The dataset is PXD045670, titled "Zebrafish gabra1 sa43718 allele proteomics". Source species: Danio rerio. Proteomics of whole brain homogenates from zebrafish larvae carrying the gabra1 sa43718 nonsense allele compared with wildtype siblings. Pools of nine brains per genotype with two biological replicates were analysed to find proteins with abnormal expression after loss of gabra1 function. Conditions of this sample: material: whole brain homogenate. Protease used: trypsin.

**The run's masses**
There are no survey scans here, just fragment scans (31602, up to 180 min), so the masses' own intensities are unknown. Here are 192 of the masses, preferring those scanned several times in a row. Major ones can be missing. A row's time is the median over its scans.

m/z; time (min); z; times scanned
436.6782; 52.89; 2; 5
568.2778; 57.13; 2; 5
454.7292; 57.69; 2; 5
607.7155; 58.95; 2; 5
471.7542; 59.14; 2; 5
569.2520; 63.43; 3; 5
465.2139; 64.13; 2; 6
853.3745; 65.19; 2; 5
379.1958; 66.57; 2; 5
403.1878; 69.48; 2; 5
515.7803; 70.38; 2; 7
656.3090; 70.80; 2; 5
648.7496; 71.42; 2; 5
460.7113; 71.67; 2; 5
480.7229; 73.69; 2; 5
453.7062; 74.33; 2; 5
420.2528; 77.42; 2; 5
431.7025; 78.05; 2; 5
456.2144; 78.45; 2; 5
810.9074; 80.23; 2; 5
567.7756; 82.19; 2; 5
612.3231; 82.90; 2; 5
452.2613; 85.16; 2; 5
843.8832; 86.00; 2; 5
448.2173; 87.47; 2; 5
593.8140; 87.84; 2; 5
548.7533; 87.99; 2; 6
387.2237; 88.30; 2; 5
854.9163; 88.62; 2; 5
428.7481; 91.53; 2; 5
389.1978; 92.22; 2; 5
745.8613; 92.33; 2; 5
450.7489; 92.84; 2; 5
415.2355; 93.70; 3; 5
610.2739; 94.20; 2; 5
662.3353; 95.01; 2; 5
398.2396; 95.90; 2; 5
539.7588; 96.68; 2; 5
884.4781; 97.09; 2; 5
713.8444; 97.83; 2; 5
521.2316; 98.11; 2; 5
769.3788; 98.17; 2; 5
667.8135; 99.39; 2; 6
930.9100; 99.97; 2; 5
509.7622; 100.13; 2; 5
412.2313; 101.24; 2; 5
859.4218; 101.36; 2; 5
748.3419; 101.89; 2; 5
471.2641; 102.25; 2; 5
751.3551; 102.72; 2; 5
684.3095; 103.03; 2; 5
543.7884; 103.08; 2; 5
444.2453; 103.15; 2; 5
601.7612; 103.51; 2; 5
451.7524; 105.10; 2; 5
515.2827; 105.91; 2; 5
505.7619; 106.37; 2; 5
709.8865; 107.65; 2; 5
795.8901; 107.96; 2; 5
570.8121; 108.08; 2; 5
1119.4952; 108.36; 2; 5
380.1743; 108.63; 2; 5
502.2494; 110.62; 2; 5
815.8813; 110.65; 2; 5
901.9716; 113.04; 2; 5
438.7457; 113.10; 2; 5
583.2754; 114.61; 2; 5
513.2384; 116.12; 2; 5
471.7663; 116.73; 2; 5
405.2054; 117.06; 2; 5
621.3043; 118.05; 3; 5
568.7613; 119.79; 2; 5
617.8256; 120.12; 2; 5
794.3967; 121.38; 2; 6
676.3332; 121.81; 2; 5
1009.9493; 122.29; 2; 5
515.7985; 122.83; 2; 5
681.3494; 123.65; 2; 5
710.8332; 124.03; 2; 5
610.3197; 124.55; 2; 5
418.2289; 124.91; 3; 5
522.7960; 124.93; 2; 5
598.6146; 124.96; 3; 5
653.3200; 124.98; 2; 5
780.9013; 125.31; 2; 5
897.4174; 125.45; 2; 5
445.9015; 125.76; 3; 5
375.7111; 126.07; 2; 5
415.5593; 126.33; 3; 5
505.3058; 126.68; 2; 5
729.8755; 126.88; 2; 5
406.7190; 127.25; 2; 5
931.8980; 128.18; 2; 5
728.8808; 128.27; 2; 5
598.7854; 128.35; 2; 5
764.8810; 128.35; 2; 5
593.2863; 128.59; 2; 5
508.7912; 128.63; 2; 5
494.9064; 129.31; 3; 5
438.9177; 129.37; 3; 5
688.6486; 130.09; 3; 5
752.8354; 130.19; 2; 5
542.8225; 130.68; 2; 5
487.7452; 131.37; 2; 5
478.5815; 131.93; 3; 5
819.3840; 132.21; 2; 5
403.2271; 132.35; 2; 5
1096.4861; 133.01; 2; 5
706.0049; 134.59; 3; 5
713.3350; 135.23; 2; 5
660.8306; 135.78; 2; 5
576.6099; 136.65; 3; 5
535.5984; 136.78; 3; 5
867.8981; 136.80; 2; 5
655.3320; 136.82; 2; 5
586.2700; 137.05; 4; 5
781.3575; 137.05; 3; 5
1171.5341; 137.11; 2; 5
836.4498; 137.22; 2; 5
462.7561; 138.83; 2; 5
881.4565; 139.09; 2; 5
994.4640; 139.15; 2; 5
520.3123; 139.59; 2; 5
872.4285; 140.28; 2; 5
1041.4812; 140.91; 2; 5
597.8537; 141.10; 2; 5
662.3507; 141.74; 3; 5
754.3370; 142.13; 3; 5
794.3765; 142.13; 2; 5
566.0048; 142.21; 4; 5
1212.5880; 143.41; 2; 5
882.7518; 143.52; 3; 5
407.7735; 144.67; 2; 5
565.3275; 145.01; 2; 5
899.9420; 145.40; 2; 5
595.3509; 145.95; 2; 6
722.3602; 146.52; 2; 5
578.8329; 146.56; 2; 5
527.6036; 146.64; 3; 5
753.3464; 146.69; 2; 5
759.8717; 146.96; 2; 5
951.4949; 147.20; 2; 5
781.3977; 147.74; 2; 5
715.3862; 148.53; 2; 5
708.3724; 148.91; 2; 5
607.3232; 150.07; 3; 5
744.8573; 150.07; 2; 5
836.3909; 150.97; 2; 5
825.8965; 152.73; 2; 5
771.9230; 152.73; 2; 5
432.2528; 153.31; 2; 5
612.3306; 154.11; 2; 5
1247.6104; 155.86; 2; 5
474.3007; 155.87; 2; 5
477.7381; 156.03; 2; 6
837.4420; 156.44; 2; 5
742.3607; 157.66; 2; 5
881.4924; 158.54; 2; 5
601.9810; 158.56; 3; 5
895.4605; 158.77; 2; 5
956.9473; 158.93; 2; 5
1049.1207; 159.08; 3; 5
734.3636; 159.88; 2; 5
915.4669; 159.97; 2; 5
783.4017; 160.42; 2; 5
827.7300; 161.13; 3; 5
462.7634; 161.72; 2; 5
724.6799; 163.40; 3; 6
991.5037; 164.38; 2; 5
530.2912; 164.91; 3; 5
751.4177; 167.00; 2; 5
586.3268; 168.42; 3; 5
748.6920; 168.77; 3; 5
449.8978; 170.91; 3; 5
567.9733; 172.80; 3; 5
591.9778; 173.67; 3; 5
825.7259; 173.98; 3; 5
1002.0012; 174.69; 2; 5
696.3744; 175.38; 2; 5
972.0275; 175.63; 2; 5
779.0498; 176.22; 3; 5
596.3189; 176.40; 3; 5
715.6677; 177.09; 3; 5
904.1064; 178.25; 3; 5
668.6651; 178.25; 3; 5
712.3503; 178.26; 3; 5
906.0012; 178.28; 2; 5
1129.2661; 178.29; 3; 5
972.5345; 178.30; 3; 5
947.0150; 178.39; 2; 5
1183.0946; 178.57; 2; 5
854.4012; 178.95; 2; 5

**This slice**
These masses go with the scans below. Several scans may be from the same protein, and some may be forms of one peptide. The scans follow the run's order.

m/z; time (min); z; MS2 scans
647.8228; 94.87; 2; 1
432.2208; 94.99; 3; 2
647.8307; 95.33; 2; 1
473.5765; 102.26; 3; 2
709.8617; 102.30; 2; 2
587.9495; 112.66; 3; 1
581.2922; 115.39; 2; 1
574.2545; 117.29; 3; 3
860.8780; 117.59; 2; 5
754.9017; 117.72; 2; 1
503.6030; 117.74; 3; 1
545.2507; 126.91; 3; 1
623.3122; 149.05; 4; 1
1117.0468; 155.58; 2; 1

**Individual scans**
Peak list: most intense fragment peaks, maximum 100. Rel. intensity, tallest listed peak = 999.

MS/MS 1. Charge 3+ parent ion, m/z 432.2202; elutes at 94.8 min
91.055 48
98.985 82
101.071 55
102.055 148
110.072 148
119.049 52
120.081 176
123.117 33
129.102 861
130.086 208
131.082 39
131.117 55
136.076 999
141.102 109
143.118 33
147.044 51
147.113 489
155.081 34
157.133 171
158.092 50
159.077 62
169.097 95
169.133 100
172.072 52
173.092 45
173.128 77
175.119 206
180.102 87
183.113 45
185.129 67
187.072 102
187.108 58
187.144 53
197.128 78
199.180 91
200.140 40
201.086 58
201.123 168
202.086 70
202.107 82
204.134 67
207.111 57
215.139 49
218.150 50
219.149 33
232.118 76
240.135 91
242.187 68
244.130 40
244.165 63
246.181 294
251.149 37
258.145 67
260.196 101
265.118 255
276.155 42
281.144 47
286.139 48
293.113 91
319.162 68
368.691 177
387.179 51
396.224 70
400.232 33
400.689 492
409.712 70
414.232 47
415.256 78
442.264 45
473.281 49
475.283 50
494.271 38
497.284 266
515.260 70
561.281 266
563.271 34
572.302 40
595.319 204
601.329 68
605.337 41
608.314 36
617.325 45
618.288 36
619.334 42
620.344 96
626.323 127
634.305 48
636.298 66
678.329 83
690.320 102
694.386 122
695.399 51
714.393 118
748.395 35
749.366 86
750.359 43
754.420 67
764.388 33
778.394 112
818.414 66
Rank 1: YEALKEPM(ox)AAR (99%)
Annotated peaks: 175.119 y1, 561.281 y5, 281.144 y5 2+, 690.320 y6, 818.414 y7, 409.712 y7 2+, 293.113 b2, 158.092 y1-NH3, 400.232 y4-CH4SO, 497.284 y5-CH4SO, 626.323 y6-CH4SO, 754.420 y7-CH4SO, 265.118 a2, 442.264 internal EALK, 102.055 immonium E, 136.076 immonium Y

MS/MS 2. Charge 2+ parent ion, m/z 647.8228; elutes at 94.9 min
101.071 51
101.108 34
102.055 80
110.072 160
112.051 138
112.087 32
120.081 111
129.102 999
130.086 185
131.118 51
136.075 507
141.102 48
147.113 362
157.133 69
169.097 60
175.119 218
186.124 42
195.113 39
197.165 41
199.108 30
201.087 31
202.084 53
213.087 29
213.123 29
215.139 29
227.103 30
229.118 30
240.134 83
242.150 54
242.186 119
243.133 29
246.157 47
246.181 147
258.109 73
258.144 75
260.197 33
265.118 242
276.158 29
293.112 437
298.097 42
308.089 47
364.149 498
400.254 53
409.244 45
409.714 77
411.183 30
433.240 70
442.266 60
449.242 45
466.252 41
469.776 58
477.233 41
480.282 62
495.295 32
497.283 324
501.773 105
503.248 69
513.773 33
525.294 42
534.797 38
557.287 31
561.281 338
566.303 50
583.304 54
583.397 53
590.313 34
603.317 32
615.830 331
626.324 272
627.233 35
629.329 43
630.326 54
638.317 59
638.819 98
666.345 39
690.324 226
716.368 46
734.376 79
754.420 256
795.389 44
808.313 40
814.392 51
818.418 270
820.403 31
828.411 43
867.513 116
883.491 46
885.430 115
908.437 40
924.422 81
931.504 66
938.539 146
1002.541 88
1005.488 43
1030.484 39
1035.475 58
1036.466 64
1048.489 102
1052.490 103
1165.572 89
The same neutral mass as scan 1, at another charge and at about the same time. The peaks in common include that scan's b2, y1, y5, y6, y7 and y7 2+.
Rank 1: YEALKEPM(ox)AAR (90%)
Annotated peaks: 175.119 y1, 246.157 y2, 561.281 y5, 690.324 y6, 818.418 y7, 409.714 y7 2+, 931.504 y8, 466.252 y8 2+, 1002.541 y9, 501.773 y9 2+, 293.112 b2, 364.149 b3, 477.233 b4, 734.376 b6, 497.283 y5-CH4SO, 626.324 y6-CH4SO, 754.420 y7-CH4SO, 938.539 y9-CH4SO, 469.776 y9-CH4SO 2+, 557.287 y10-H2O 2+, 716.368 b6-H2O, 814.392 b7-NH3, 265.118 a2, 449.242 a4, 615.830 precursor-CH4SO 2+, 638.819 precursor-H2O 2+, 442.266 internal EALK, 101.108 immonium K, 102.055 immonium E, 112.087 immonium R-NH3, 136.075 immonium Y
Probable co-eluting peptide: KLQEEGEAYVK, 2+, precursor 647.34. Ions: 147.113 y1, 242.186 b2, 246.181 y2, 409.244 y3, 480.282 y4, 666.345 y6, 795.389 y7, 885.430 b8, 1048.489 b9, 1052.490 y9, 1165.572 y10

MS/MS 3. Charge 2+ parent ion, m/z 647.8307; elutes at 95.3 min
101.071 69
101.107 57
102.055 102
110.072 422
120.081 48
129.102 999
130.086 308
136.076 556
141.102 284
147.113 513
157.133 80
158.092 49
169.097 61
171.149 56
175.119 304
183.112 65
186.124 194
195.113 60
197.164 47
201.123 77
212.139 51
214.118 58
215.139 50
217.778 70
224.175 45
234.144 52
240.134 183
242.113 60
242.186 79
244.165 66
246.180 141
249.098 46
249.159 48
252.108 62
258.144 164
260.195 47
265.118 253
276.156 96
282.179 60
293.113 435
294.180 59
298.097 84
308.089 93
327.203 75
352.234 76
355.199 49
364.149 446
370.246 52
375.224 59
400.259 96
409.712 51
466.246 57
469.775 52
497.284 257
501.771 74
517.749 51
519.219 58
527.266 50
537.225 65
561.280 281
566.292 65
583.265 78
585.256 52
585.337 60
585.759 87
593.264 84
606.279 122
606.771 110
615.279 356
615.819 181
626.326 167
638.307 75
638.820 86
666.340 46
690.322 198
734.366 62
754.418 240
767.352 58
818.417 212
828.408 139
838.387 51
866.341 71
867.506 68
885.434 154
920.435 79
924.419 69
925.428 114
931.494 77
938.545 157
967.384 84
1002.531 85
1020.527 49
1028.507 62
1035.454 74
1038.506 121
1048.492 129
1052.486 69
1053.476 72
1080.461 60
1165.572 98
Same neutral mass as scan 1, at another charge. The peaks in common include scan 1's b2, y1, y5, y6, y7 and y7 2+.
Rank 1: YEALKEPM(ox)AAR (90%)
Annotated peaks: 175.119 y1, 561.280 y5, 690.322 y6, 818.417 y7, 409.712 y7 2+, 931.494 y8, 1002.531 y9, 501.771 y9 2+, 566.292 y10 2+, 293.113 b2, 364.149 b3, 734.366 b6, 158.092 y1-NH3, 497.284 y5-CH4SO, 626.326 y6-CH4SO, 754.418 y7-CH4SO, 867.506 y8-CH4SO, 938.545 y9-CH4SO, 469.775 y9-CH4SO 2+, 265.118 a2, 638.820 precursor-H2O 2+, 355.199 internal KEP, 101.107 immonium K, 102.055 immonium E, 136.076 immonium Y
Probable co-eluting peptide: KLQEEGEAYVK, 2+, precursor 647.34. Ions: 147.113 y1, 242.186 b2, 246.180 y2, 370.246 b3, 666.340 y6, 885.434 b8, 1048.492 b9, 1052.486 y9, 1165.572 y10

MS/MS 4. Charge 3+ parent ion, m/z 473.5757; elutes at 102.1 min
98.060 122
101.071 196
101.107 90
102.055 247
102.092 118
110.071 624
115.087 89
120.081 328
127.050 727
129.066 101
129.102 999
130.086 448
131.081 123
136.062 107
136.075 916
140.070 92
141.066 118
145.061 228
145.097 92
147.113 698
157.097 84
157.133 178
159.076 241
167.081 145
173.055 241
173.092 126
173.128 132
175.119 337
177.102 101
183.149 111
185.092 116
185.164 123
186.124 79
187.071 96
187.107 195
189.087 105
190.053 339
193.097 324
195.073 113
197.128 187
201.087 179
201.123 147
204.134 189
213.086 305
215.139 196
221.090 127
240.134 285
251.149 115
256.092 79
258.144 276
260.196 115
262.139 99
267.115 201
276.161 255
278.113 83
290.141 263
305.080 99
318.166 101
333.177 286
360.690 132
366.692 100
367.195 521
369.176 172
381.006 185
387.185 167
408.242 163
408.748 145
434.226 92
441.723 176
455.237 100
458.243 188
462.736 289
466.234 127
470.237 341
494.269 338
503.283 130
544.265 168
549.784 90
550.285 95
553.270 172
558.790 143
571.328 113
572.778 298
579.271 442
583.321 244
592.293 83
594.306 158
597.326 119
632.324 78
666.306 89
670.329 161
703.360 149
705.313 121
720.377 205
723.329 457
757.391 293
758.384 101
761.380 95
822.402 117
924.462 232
Rank 1: EKEPIVGSPDYGK (99%)
Annotated peaks: 147.113 y1, 204.134 y2, 367.195 y3, 579.271 y5, 290.141 y5 2+, 666.306 y6, 723.329 y7, 822.402 y8, 258.144 b2, 387.185 b3, 597.326 b5, 129.102 y1-H2O, 130.086 y1-NH3, 186.124 y2-H2O, 187.107 y2-NH3, 705.313 y7-H2O, 572.778 y11-NH3 2+, 240.134 b2-H2O, 369.176 b3-H2O, 185.092 b3-H2O 2+, 466.234 b4-H2O, 102.055 a1, 101.107 immonium K, 136.075 immonium Y

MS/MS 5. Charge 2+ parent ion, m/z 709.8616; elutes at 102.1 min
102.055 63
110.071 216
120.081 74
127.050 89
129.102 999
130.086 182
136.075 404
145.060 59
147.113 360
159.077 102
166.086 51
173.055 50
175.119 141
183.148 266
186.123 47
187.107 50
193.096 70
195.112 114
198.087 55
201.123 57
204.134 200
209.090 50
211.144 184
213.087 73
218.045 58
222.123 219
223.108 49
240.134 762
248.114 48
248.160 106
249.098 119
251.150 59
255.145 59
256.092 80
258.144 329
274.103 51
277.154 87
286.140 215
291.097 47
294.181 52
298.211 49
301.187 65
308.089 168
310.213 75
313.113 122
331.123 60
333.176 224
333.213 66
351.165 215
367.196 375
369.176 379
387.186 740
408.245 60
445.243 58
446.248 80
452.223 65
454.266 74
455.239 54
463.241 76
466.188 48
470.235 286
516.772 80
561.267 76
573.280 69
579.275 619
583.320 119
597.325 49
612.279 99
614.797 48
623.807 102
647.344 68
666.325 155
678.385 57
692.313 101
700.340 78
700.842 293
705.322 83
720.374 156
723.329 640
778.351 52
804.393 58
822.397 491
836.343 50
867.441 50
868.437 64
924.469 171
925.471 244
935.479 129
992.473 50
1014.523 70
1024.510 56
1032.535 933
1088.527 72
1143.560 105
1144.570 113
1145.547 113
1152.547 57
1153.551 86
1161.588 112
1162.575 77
The same neutral mass as scan 4, in a different charge state and at about the same time. Recurring here: scan 4's b3, b5, y1, y2, y3, y5, y7 and y8.
Rank 1: EKEPIVGSPDYGK (99%)
Annotated peaks: 147.113 y1, 204.134 y2, 367.196 y3, 579.275 y5, 723.329 y7, 822.397 y8, 935.479 y9, 1032.535 y10, 516.772 y10 2+, 258.144 b2, 387.186 b3, 597.325 b5, 129.102 y1-H2O, 130.086 y1-NH3, 186.123 y2-H2O, 187.107 y2-NH3, 561.267 y5-H2O, 705.322 y7-H2O, 804.393 y8-H2O, 1014.523 y10-H2O, 1143.560 y11-H2O, 240.134 b2-H2O, 369.176 b3-H2O, 678.385 b6-H2O, 102.055 a1, 127.050 internal GS-H2O, 145.060 internal GS, 183.148 internal PI-CO, 211.144 internal PI, 213.087 internal PD, 310.213 internal PIV, 454.266 internal PIVGS, 136.075 immonium Y, 1144.570 y11-H2O iso1
Probable co-eluting peptide: GDTGYGFHLHGEK, 2+, precursor 709.33. Ions: 173.055 b2, 274.103 b3, 331.123 b4, 333.176 y3, 470.235 y4, 583.320 y5, 720.374 y6, 867.441 y7, 924.469 y8

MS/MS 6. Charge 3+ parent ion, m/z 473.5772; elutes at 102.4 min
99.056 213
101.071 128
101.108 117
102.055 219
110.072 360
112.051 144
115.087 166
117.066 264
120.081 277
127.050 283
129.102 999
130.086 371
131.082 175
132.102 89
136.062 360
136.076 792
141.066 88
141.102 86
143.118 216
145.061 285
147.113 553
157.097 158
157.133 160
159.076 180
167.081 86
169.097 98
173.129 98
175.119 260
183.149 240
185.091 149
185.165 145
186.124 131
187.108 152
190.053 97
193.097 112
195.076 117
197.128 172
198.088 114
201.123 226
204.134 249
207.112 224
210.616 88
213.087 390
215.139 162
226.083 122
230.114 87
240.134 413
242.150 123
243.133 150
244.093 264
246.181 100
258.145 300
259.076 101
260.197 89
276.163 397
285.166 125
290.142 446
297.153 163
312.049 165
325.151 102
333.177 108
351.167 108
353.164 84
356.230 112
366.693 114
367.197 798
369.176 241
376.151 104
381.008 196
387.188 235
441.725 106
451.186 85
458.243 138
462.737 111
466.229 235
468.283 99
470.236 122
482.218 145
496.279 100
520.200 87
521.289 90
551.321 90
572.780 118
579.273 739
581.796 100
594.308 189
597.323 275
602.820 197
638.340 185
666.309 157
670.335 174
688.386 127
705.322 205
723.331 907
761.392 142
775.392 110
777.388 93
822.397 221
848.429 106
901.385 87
The same neutral mass as scan 5, at another charge and at about the same time. Shared peaks include scan 5's b3, b5, y1, y2, y3, y5, y7 and y8.
Rank 1: EKEPIVGSPDYGK (99%)
Annotated peaks: 147.113 y1, 204.134 y2, 367.197 y3, 579.273 y5, 290.142 y5 2+, 666.309 y6, 723.331 y7, 822.397 y8, 258.145 b2, 387.188 b3, 597.323 b5, 129.102 y1-H2O, 130.086 y1-NH3, 186.124 y2-H2O, 187.108 y2-NH3, 705.322 y7-H2O, 353.164 y7-H2O 2+, 572.780 y11-NH3 2+, 240.134 b2-H2O, 369.176 b3-H2O, 185.091 b3-H2O 2+, 466.229 b4-H2O, 102.055 a1, 376.151 internal PDY, 468.283 internal KEPI, 551.321 internal PIVGSP, 101.108 immonium K, 136.076 immonium Y

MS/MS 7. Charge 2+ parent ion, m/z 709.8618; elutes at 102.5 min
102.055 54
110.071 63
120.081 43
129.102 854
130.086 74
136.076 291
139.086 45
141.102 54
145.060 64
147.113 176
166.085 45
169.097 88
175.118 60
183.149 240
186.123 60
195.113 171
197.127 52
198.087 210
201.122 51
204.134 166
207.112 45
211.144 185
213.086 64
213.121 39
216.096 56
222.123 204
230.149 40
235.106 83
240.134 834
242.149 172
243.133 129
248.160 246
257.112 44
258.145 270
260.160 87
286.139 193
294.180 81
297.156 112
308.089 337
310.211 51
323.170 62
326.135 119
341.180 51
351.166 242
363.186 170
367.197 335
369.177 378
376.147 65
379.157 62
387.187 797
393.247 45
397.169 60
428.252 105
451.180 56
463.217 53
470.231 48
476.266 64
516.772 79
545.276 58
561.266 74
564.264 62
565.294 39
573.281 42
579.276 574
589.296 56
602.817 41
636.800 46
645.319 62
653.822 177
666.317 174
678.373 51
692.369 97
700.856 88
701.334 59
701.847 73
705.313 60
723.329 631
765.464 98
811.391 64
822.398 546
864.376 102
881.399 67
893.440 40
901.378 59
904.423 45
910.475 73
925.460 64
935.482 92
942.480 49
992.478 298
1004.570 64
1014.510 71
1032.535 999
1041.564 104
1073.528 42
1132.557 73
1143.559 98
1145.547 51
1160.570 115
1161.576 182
The same precursor as scan 5 and at about the same time. The peaks in common include that scan's y2, y3, y5, y7, y8, y9, y10 and y10 2+.
Rank 1: EKEPIVGSPDYGK (99%)
Annotated peaks: 147.113 y1, 204.134 y2, 367.197 y3, 579.276 y5, 723.329 y7, 822.398 y8, 935.482 y9, 1032.535 y10, 516.772 y10 2+, 1161.576 y11, 258.145 b2, 387.187 b3, 129.102 y1-H2O, 130.086 y1-NH3, 186.123 y2-H2O, 561.266 y5-H2O, 705.313 y7-H2O, 1143.559 y11-H2O, 240.134 b2-H2O, 369.177 b3-H2O, 102.055 a1, 230.149 a2, 700.856 precursor-H2O 2+, 145.060 internal GS, 183.149 internal PI-CO, 211.144 internal PI, 213.086 internal PD, 310.211 internal PIV, 341.180 internal VGSP, 376.147 internal PDY, 136.076 immonium Y

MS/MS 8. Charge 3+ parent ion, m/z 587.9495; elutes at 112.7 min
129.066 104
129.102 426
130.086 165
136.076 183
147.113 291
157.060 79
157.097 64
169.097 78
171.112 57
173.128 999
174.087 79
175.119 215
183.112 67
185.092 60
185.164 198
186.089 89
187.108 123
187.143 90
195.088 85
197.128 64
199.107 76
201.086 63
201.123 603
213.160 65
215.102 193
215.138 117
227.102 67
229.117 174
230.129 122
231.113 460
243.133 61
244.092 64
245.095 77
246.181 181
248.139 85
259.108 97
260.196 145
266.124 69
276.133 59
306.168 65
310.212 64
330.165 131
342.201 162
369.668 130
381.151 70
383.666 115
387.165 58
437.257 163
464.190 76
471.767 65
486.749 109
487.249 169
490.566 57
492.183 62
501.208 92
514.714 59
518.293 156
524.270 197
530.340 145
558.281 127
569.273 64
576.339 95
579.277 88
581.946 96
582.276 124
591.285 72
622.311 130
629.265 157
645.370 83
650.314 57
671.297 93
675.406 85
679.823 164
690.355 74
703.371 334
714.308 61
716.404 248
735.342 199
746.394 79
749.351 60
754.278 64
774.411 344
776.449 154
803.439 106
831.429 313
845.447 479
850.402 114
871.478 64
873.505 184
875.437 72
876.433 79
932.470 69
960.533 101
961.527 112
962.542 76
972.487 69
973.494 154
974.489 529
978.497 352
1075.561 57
Rank 1: QFQDAGHFDADNIRK (99%)
Annotated peaks: 147.113 y1, 530.340 y4, 645.370 y5, 716.404 y6, 831.429 y7, 978.497 y8, 558.281 y9 2+, 622.311 y11 2+, 679.823 y12 2+, 276.133 b2, 129.102 y1-H2O, 130.086 y1-NH3, 735.342 y13-NH3 2+, 259.108 b2-NH3, 387.165 b3-NH3, 501.208 b4-H2O, 629.265 b6-H2O, 383.666 b7-H2O 2+, 514.714 b9-H2O 2+, 248.139 a2, 581.946 precursor-H2O 3+, 582.276 precursor-NH3 3+, 244.092 internal DAG, 266.124 internal AGH, 381.151 internal DAGH
Probable co-eluting peptide: SLEAANATLER, 2+, precursor 587.81. Ions: 175.119 y1, 201.123 b2, 330.165 b3, 518.293 y4, 703.371 y6, 774.411 y7, 845.447 y8, 974.489 y9

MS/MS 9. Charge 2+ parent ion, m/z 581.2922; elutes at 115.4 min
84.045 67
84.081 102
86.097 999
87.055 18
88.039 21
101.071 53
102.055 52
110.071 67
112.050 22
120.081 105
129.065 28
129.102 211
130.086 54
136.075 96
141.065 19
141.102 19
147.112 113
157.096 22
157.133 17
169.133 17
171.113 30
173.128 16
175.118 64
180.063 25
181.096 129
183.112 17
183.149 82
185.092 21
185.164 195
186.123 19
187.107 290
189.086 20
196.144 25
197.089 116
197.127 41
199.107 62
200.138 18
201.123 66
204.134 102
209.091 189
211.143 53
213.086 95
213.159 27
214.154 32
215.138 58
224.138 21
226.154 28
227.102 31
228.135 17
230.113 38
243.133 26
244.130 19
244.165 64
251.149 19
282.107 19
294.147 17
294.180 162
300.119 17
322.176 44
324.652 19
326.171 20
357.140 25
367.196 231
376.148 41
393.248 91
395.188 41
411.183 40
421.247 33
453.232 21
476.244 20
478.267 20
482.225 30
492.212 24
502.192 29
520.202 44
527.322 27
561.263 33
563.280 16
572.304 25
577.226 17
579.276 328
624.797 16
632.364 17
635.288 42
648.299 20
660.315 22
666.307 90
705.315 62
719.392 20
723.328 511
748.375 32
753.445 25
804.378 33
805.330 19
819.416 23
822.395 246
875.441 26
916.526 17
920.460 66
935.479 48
Compared with scan 4, the neutral mass is about 257.14 Da lighter. The peaks in common include that scan's y1, y2, y3, y5, y6, y7 and y8.
Rank 1: EPIVGSPDYGK (99%)
Annotated peaks: 147.112 y1, 204.134 y2, 367.196 y3, 482.225 y4, 579.276 y5, 666.307 y6, 723.328 y7, 822.395 y8, 935.479 y9, 227.102 b2, 129.102 y1-H2O, 130.086 y1-NH3, 186.123 y2-H2O, 187.107 y2-NH3, 561.263 y5-H2O, 648.299 y6-H2O, 324.652 y6-H2O 2+, 705.315 y7-H2O, 209.091 b2-H2O, 322.176 b3-H2O, 421.247 b4-H2O, 478.267 b5-H2O, 102.055 a1, 199.107 a2, 157.096 internal VG, 183.149 internal PI-CO, 185.092 internal SP, 185.164 internal IV-CO, 211.143 internal PI, 213.086 internal PD, 213.159 internal IV, 244.130 internal VGS, 282.107 internal SPD-H2O, 300.119 internal SPD, 357.140 internal GSPD, 376.148 internal PDY, 84.045 immonium E-H2O, 84.081 immonium K-NH3, 86.097 immonium L/I, 88.039 immonium D, 136.075 immonium Y

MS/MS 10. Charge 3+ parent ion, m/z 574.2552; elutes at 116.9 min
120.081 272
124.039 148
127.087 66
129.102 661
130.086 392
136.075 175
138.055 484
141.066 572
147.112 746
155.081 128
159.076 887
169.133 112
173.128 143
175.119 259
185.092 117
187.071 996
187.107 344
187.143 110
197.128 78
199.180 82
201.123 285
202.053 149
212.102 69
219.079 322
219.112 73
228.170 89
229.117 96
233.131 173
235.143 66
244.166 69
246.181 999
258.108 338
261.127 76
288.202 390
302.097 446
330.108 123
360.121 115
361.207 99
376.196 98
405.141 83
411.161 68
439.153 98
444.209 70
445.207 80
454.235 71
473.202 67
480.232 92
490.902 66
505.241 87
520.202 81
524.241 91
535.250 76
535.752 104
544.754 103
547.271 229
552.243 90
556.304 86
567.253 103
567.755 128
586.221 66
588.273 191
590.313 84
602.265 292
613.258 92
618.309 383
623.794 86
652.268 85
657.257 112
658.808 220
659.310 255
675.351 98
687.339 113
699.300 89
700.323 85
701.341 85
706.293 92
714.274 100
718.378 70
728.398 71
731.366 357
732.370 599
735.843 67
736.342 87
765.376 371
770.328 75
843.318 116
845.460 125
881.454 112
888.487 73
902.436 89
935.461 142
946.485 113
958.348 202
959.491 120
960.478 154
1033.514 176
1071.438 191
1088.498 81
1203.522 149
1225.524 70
Rank 1: GEAM(ox)IDEGHFAGEDVK (99%)
Annotated peaks: 147.112 y1, 246.181 y2, 361.207 y3, 547.271 y5, 618.309 y6, 765.376 y7, 902.436 y8, 480.232 y9 2+, 1088.498 y10, 544.754 y10 2+, 1203.522 y11, 602.265 y11 2+, 658.808 y12 2+, 187.071 b2, 258.108 b3, 405.141 b4, 129.102 y1-H2O, 130.086 y1-NH3, 228.170 y2-H2O, 535.752 y10-H2O 2+, 159.076 a2, 302.097 internal DEG, 439.153 internal DEGH, 120.081 immonium F, 659.310 y12 2+ iso1

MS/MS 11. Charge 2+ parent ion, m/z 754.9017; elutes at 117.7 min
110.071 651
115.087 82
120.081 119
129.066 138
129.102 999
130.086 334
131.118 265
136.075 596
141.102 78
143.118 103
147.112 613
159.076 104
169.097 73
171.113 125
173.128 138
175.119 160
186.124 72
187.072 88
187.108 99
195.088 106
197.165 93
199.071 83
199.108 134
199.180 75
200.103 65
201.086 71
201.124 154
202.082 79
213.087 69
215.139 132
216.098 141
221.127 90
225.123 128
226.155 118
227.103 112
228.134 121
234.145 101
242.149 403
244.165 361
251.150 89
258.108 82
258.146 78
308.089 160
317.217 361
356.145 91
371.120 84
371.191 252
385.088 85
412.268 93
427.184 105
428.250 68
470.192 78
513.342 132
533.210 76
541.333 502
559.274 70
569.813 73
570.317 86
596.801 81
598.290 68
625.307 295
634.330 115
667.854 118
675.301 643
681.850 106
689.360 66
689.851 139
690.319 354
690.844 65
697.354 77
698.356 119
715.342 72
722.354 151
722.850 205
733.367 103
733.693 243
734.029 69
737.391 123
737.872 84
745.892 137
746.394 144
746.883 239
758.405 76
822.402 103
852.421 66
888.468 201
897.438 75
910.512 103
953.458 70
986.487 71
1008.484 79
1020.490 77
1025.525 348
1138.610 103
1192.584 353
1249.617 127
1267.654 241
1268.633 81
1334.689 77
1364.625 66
Rank 1: LQELHNRWDGLK (99%)
Annotated peaks: 147.112 y1, 317.217 y3, 888.468 y7, 1025.525 y8, 1138.610 y9, 569.813 y9 2+, 1267.654 y10, 634.330 y10 2+, 698.356 y11 2+, 242.149 b2, 371.191 b3, 1192.584 b9, 596.801 b9 2+, 1249.617 b10, 625.307 b10 2+, 681.850 b11 2+, 129.102 y1-H2O, 130.086 y1-NH3, 689.360 y11-H2O 2+, 689.851 y11-NH3 2+, 225.123 b2-NH3, 745.892 precursor-H2O 2+, 746.394 precursor-NH3 2+, 110.071 immonium H, 570.317 y9 2+ iso1

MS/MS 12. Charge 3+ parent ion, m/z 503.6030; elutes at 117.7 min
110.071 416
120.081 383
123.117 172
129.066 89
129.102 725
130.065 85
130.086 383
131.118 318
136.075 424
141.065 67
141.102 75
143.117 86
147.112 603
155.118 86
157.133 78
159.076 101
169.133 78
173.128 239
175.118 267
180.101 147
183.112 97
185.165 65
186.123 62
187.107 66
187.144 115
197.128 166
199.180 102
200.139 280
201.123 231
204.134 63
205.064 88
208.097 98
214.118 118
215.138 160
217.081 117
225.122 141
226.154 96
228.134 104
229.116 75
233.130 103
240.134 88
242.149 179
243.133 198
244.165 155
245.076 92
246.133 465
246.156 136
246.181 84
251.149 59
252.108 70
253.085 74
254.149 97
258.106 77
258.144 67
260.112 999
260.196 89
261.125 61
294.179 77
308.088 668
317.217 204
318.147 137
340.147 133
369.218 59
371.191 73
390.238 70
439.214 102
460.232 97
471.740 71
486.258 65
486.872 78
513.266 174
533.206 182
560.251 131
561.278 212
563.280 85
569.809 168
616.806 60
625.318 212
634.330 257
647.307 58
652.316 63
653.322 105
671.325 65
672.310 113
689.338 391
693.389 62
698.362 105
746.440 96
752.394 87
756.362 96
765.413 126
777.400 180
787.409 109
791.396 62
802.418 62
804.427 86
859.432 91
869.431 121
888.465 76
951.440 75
The same neutral mass as scan 11, at another charge and at about the same time. The peaks in common include scan 11's b2, b3, y1, y3, y7, y9 2+, y10 2+ and y11 2+.
Rank 1: LQELHNRWDGLK (99%)
Annotated peaks: 147.112 y1, 260.196 y2, 317.217 y3, 888.465 y7, 513.266 y8 2+, 569.809 y9 2+, 634.330 y10 2+, 698.362 y11 2+, 242.149 b2, 371.191 b3, 129.102 y1-H2O, 130.086 y1-NH3, 225.122 b2-NH3, 110.071 immonium H

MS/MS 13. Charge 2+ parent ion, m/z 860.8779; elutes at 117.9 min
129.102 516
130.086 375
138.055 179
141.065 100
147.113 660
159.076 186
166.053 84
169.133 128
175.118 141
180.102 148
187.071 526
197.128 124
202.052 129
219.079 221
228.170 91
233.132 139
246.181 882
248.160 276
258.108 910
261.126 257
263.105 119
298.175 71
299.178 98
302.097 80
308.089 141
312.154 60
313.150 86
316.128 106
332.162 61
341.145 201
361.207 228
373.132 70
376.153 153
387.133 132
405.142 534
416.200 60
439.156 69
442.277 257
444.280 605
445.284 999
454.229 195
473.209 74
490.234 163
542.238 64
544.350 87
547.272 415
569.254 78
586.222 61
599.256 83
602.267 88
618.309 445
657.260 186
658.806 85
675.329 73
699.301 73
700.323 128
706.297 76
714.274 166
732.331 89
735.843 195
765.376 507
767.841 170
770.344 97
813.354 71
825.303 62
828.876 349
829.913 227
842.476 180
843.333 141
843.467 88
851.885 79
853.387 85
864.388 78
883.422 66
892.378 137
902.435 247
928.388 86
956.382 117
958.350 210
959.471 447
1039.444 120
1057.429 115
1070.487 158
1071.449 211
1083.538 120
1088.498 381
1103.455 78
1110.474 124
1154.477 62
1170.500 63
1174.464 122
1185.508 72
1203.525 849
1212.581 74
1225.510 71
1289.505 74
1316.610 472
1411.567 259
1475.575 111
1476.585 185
The same neutral mass as scan 10, in a different charge state. The peaks in common include that scan's y5, y6, y7, y8, y10, y11, y11 2+ and y12 2+.
Rank 1: GEAM(ox)IDEGHFAGEDVK (99%)
Annotated peaks: 147.113 y1, 246.181 y2, 361.207 y3, 547.272 y5, 618.309 y6, 765.376 y7, 902.435 y8, 1088.498 y10, 1203.525 y11, 602.267 y11 2+, 1316.610 y12, 658.806 y12 2+, 732.331 y13 2+, 767.841 y14 2+, 187.071 b2, 258.108 b3, 405.142 b4, 956.382 b9, 1103.455 b10, 1475.575 b14, 129.102 y1-H2O, 130.086 y1-NH3, 228.170 y2-H2O, 1070.487 y10-H2O, 1185.508 y11-H2O, 700.323 y13-CH4SO 2+, 735.843 y14-CH4SO 2+, 341.145 b4-CH4SO, 387.133 b4-H2O, 454.229 b5-CH4SO, 569.254 b6-CH4SO, 892.378 b9-CH4SO, 1039.444 b10-CH4SO, 1411.567 b14-CH4SO, 159.076 a2, 828.876 precursor-CH4SO 2+, 219.079 internal AM(ox), 233.132 internal M(ox)I-CO, 261.126 internal M(ox)I, 302.097 internal DEG, 332.162 internal AM(ox)I, 373.132 internal AGED, 376.153 internal M(ox)ID, 439.156 internal DEGH, 1476.585 b14 iso1

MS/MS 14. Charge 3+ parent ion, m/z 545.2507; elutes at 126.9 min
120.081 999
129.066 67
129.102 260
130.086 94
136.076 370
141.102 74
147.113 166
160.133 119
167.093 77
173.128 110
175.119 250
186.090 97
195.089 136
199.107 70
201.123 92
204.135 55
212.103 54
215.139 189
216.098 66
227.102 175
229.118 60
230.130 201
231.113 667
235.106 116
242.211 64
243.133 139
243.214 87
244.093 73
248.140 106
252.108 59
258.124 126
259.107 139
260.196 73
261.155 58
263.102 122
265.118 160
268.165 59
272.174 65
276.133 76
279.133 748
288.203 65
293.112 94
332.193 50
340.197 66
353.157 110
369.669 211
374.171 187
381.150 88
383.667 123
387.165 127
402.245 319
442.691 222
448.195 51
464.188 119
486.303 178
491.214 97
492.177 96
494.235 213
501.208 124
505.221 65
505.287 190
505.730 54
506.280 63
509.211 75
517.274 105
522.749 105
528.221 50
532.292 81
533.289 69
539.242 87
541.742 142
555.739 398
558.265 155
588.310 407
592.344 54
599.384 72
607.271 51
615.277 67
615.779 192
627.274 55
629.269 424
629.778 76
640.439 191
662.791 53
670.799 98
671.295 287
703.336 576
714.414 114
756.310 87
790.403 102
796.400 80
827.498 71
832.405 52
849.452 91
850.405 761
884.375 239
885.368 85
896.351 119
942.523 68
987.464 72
Relative to scan 8, the neutral mass is about 128.10 Da lighter. The peaks in common include that scan's b2. Shifted by that mass: scan 8's y4 to 402.245 (y3 here), y5 to 517.274 (y4 here), y6 to 588.310 (y5 here), y7 to 703.336 (y6 here), y8 to 850.405 (y7 here).
Rank 1: QFQDAGHFDADNIR (99%)
Annotated peaks: 175.119 y1, 288.203 y2, 402.245 y3, 517.274 y4, 588.310 y5, 703.336 y6, 850.405 y7, 987.464 y8, 494.235 y8 2+, 522.749 y9 2+, 558.265 y10 2+, 615.779 y11 2+, 276.133 b2, 607.271 y11-NH3 2+, 670.799 y12-H2O 2+, 671.295 y12-NH3 2+, 258.124 b2-H2O, 259.107 b2-NH3, 387.165 b3-NH3, 501.208 b4-H2O, 629.269 b6-H2O, 383.667 b7-H2O 2+, 248.140 a2, 539.242 precursor-H2O 3+, 244.093 internal DAG, 381.150 internal DAGH, 120.081 immonium F

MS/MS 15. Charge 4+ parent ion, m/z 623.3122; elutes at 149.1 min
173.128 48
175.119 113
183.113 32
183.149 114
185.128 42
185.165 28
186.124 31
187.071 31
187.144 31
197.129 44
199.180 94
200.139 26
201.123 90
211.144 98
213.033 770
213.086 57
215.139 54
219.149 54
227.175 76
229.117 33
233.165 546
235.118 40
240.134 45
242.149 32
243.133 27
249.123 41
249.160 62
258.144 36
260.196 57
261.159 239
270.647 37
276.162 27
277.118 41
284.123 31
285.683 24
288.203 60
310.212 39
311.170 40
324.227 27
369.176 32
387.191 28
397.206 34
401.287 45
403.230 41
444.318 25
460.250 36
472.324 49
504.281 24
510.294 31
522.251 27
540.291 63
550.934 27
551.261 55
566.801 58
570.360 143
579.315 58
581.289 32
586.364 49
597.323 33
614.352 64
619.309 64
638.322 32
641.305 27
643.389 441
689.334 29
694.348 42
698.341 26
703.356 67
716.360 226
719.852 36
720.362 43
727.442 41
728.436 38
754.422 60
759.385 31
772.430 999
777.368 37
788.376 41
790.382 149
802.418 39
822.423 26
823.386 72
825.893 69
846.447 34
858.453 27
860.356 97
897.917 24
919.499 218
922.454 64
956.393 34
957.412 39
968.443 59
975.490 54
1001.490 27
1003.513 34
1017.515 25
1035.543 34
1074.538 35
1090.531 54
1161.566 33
Relative to scan 6, this peptide measures about 1071.51 Da heavier. Shared peaks include that scan's b2, b3 and b5. Moved by the same mass, divided by the ion's charge: that scan's y5 2+ to 825.893 (y15 2+ here).
Rank 1: EKEPIVGSPDYGKDEDSAEALLK (90%)
Annotated peaks: 260.196 y2, 187.144 y3 2+, 444.318 y4, 846.447 y8, 975.490 y9, 1090.531 y10, 638.322 y12 2+, 719.852 y13 2+, 777.368 y14 2+, 825.893 y15 2+, 550.934 y15 3+, 897.917 y17 2+, 258.144 b2, 387.191 b3, 597.323 b5, 240.134 b2-H2O, 369.176 b3-H2O, 579.315 b5-H2O, 822.423 b8-H2O, 919.499 b9-H2O, 460.250 b9-H2O 2+

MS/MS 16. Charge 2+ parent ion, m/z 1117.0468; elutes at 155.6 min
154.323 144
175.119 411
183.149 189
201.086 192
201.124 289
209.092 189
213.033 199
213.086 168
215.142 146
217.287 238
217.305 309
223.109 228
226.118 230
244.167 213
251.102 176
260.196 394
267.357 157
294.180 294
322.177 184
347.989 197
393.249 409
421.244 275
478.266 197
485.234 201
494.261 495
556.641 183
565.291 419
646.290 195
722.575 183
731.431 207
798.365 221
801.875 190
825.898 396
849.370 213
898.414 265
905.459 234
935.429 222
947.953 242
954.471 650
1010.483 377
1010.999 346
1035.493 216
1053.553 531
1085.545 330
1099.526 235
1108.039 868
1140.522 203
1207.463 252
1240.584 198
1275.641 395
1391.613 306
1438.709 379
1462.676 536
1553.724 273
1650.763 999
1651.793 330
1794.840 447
Against scan 9, this peptide measures about 1071.51 Da heavier. Moved by the same mass: scan 9's y2 to 1275.641 (y12 here), y3 to 1438.709 (y13 here), y4 to 1553.724 (y14 here), y7 to 1794.840 (y17 here).
Rank 1: EPIVGSPDYGKDEDSAEALLK (90%)
Annotated peaks: 260.196 y2, 731.431 y7, 1275.641 y12, 1438.709 y13, 1553.724 y14, 825.898 y15 2+, 1794.840 y17, 209.092 b2-H2O, 322.177 b3-H2O, 421.244 b4-H2O, 478.266 b5-H2O, 565.291 b6-H2O, 1240.584 b12-H2O, 1035.493 b20-NH3 2+, 1108.039 precursor-H2O 2+

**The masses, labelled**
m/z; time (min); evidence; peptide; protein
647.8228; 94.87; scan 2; YEALKEPM(ox)AAR; sptan1
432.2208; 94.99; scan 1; YEALKEPM(ox)AAR; sptan1
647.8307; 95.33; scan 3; YEALKEPM(ox)AAR; sptan1
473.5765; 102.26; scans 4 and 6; EKEPIVGSPDYGK; sptan1
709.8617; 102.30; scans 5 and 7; EKEPIVGSPDYGK; sptan1
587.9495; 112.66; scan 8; QFQDAGHFDADNIRK; sptan1
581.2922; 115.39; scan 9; EPIVGSPDYGK; sptan1
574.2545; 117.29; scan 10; GEAM(ox)IDEGHFAGEDVK; sptan1
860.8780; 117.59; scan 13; GEAM(ox)IDEGHFAGEDVK; sptan1
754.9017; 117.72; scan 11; LQELHNRWDGLK; sptan1
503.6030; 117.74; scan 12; LQELHNRWDGLK; sptan1
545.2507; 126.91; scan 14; QFQDAGHFDADNIR; sptan1
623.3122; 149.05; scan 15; EKEPIVGSPDYGKDEDSAEALLK; sptan1
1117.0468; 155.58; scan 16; EPIVGSPDYGKDEDSAEALLK; sptan1

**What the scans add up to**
- Scans 1, 2, 3, 4, 5, 6, 7, 8, 9, 10, 11, 12, 13, 14, 15 and 16: 9 peptides of Spectrin alpha chain, non-erythrocytic 1 (sptan1, A0A8M9PQF2). These scans cover residues 743-757, 766-776, 847-862, 865-876 and 908-930 of its 2501 residues.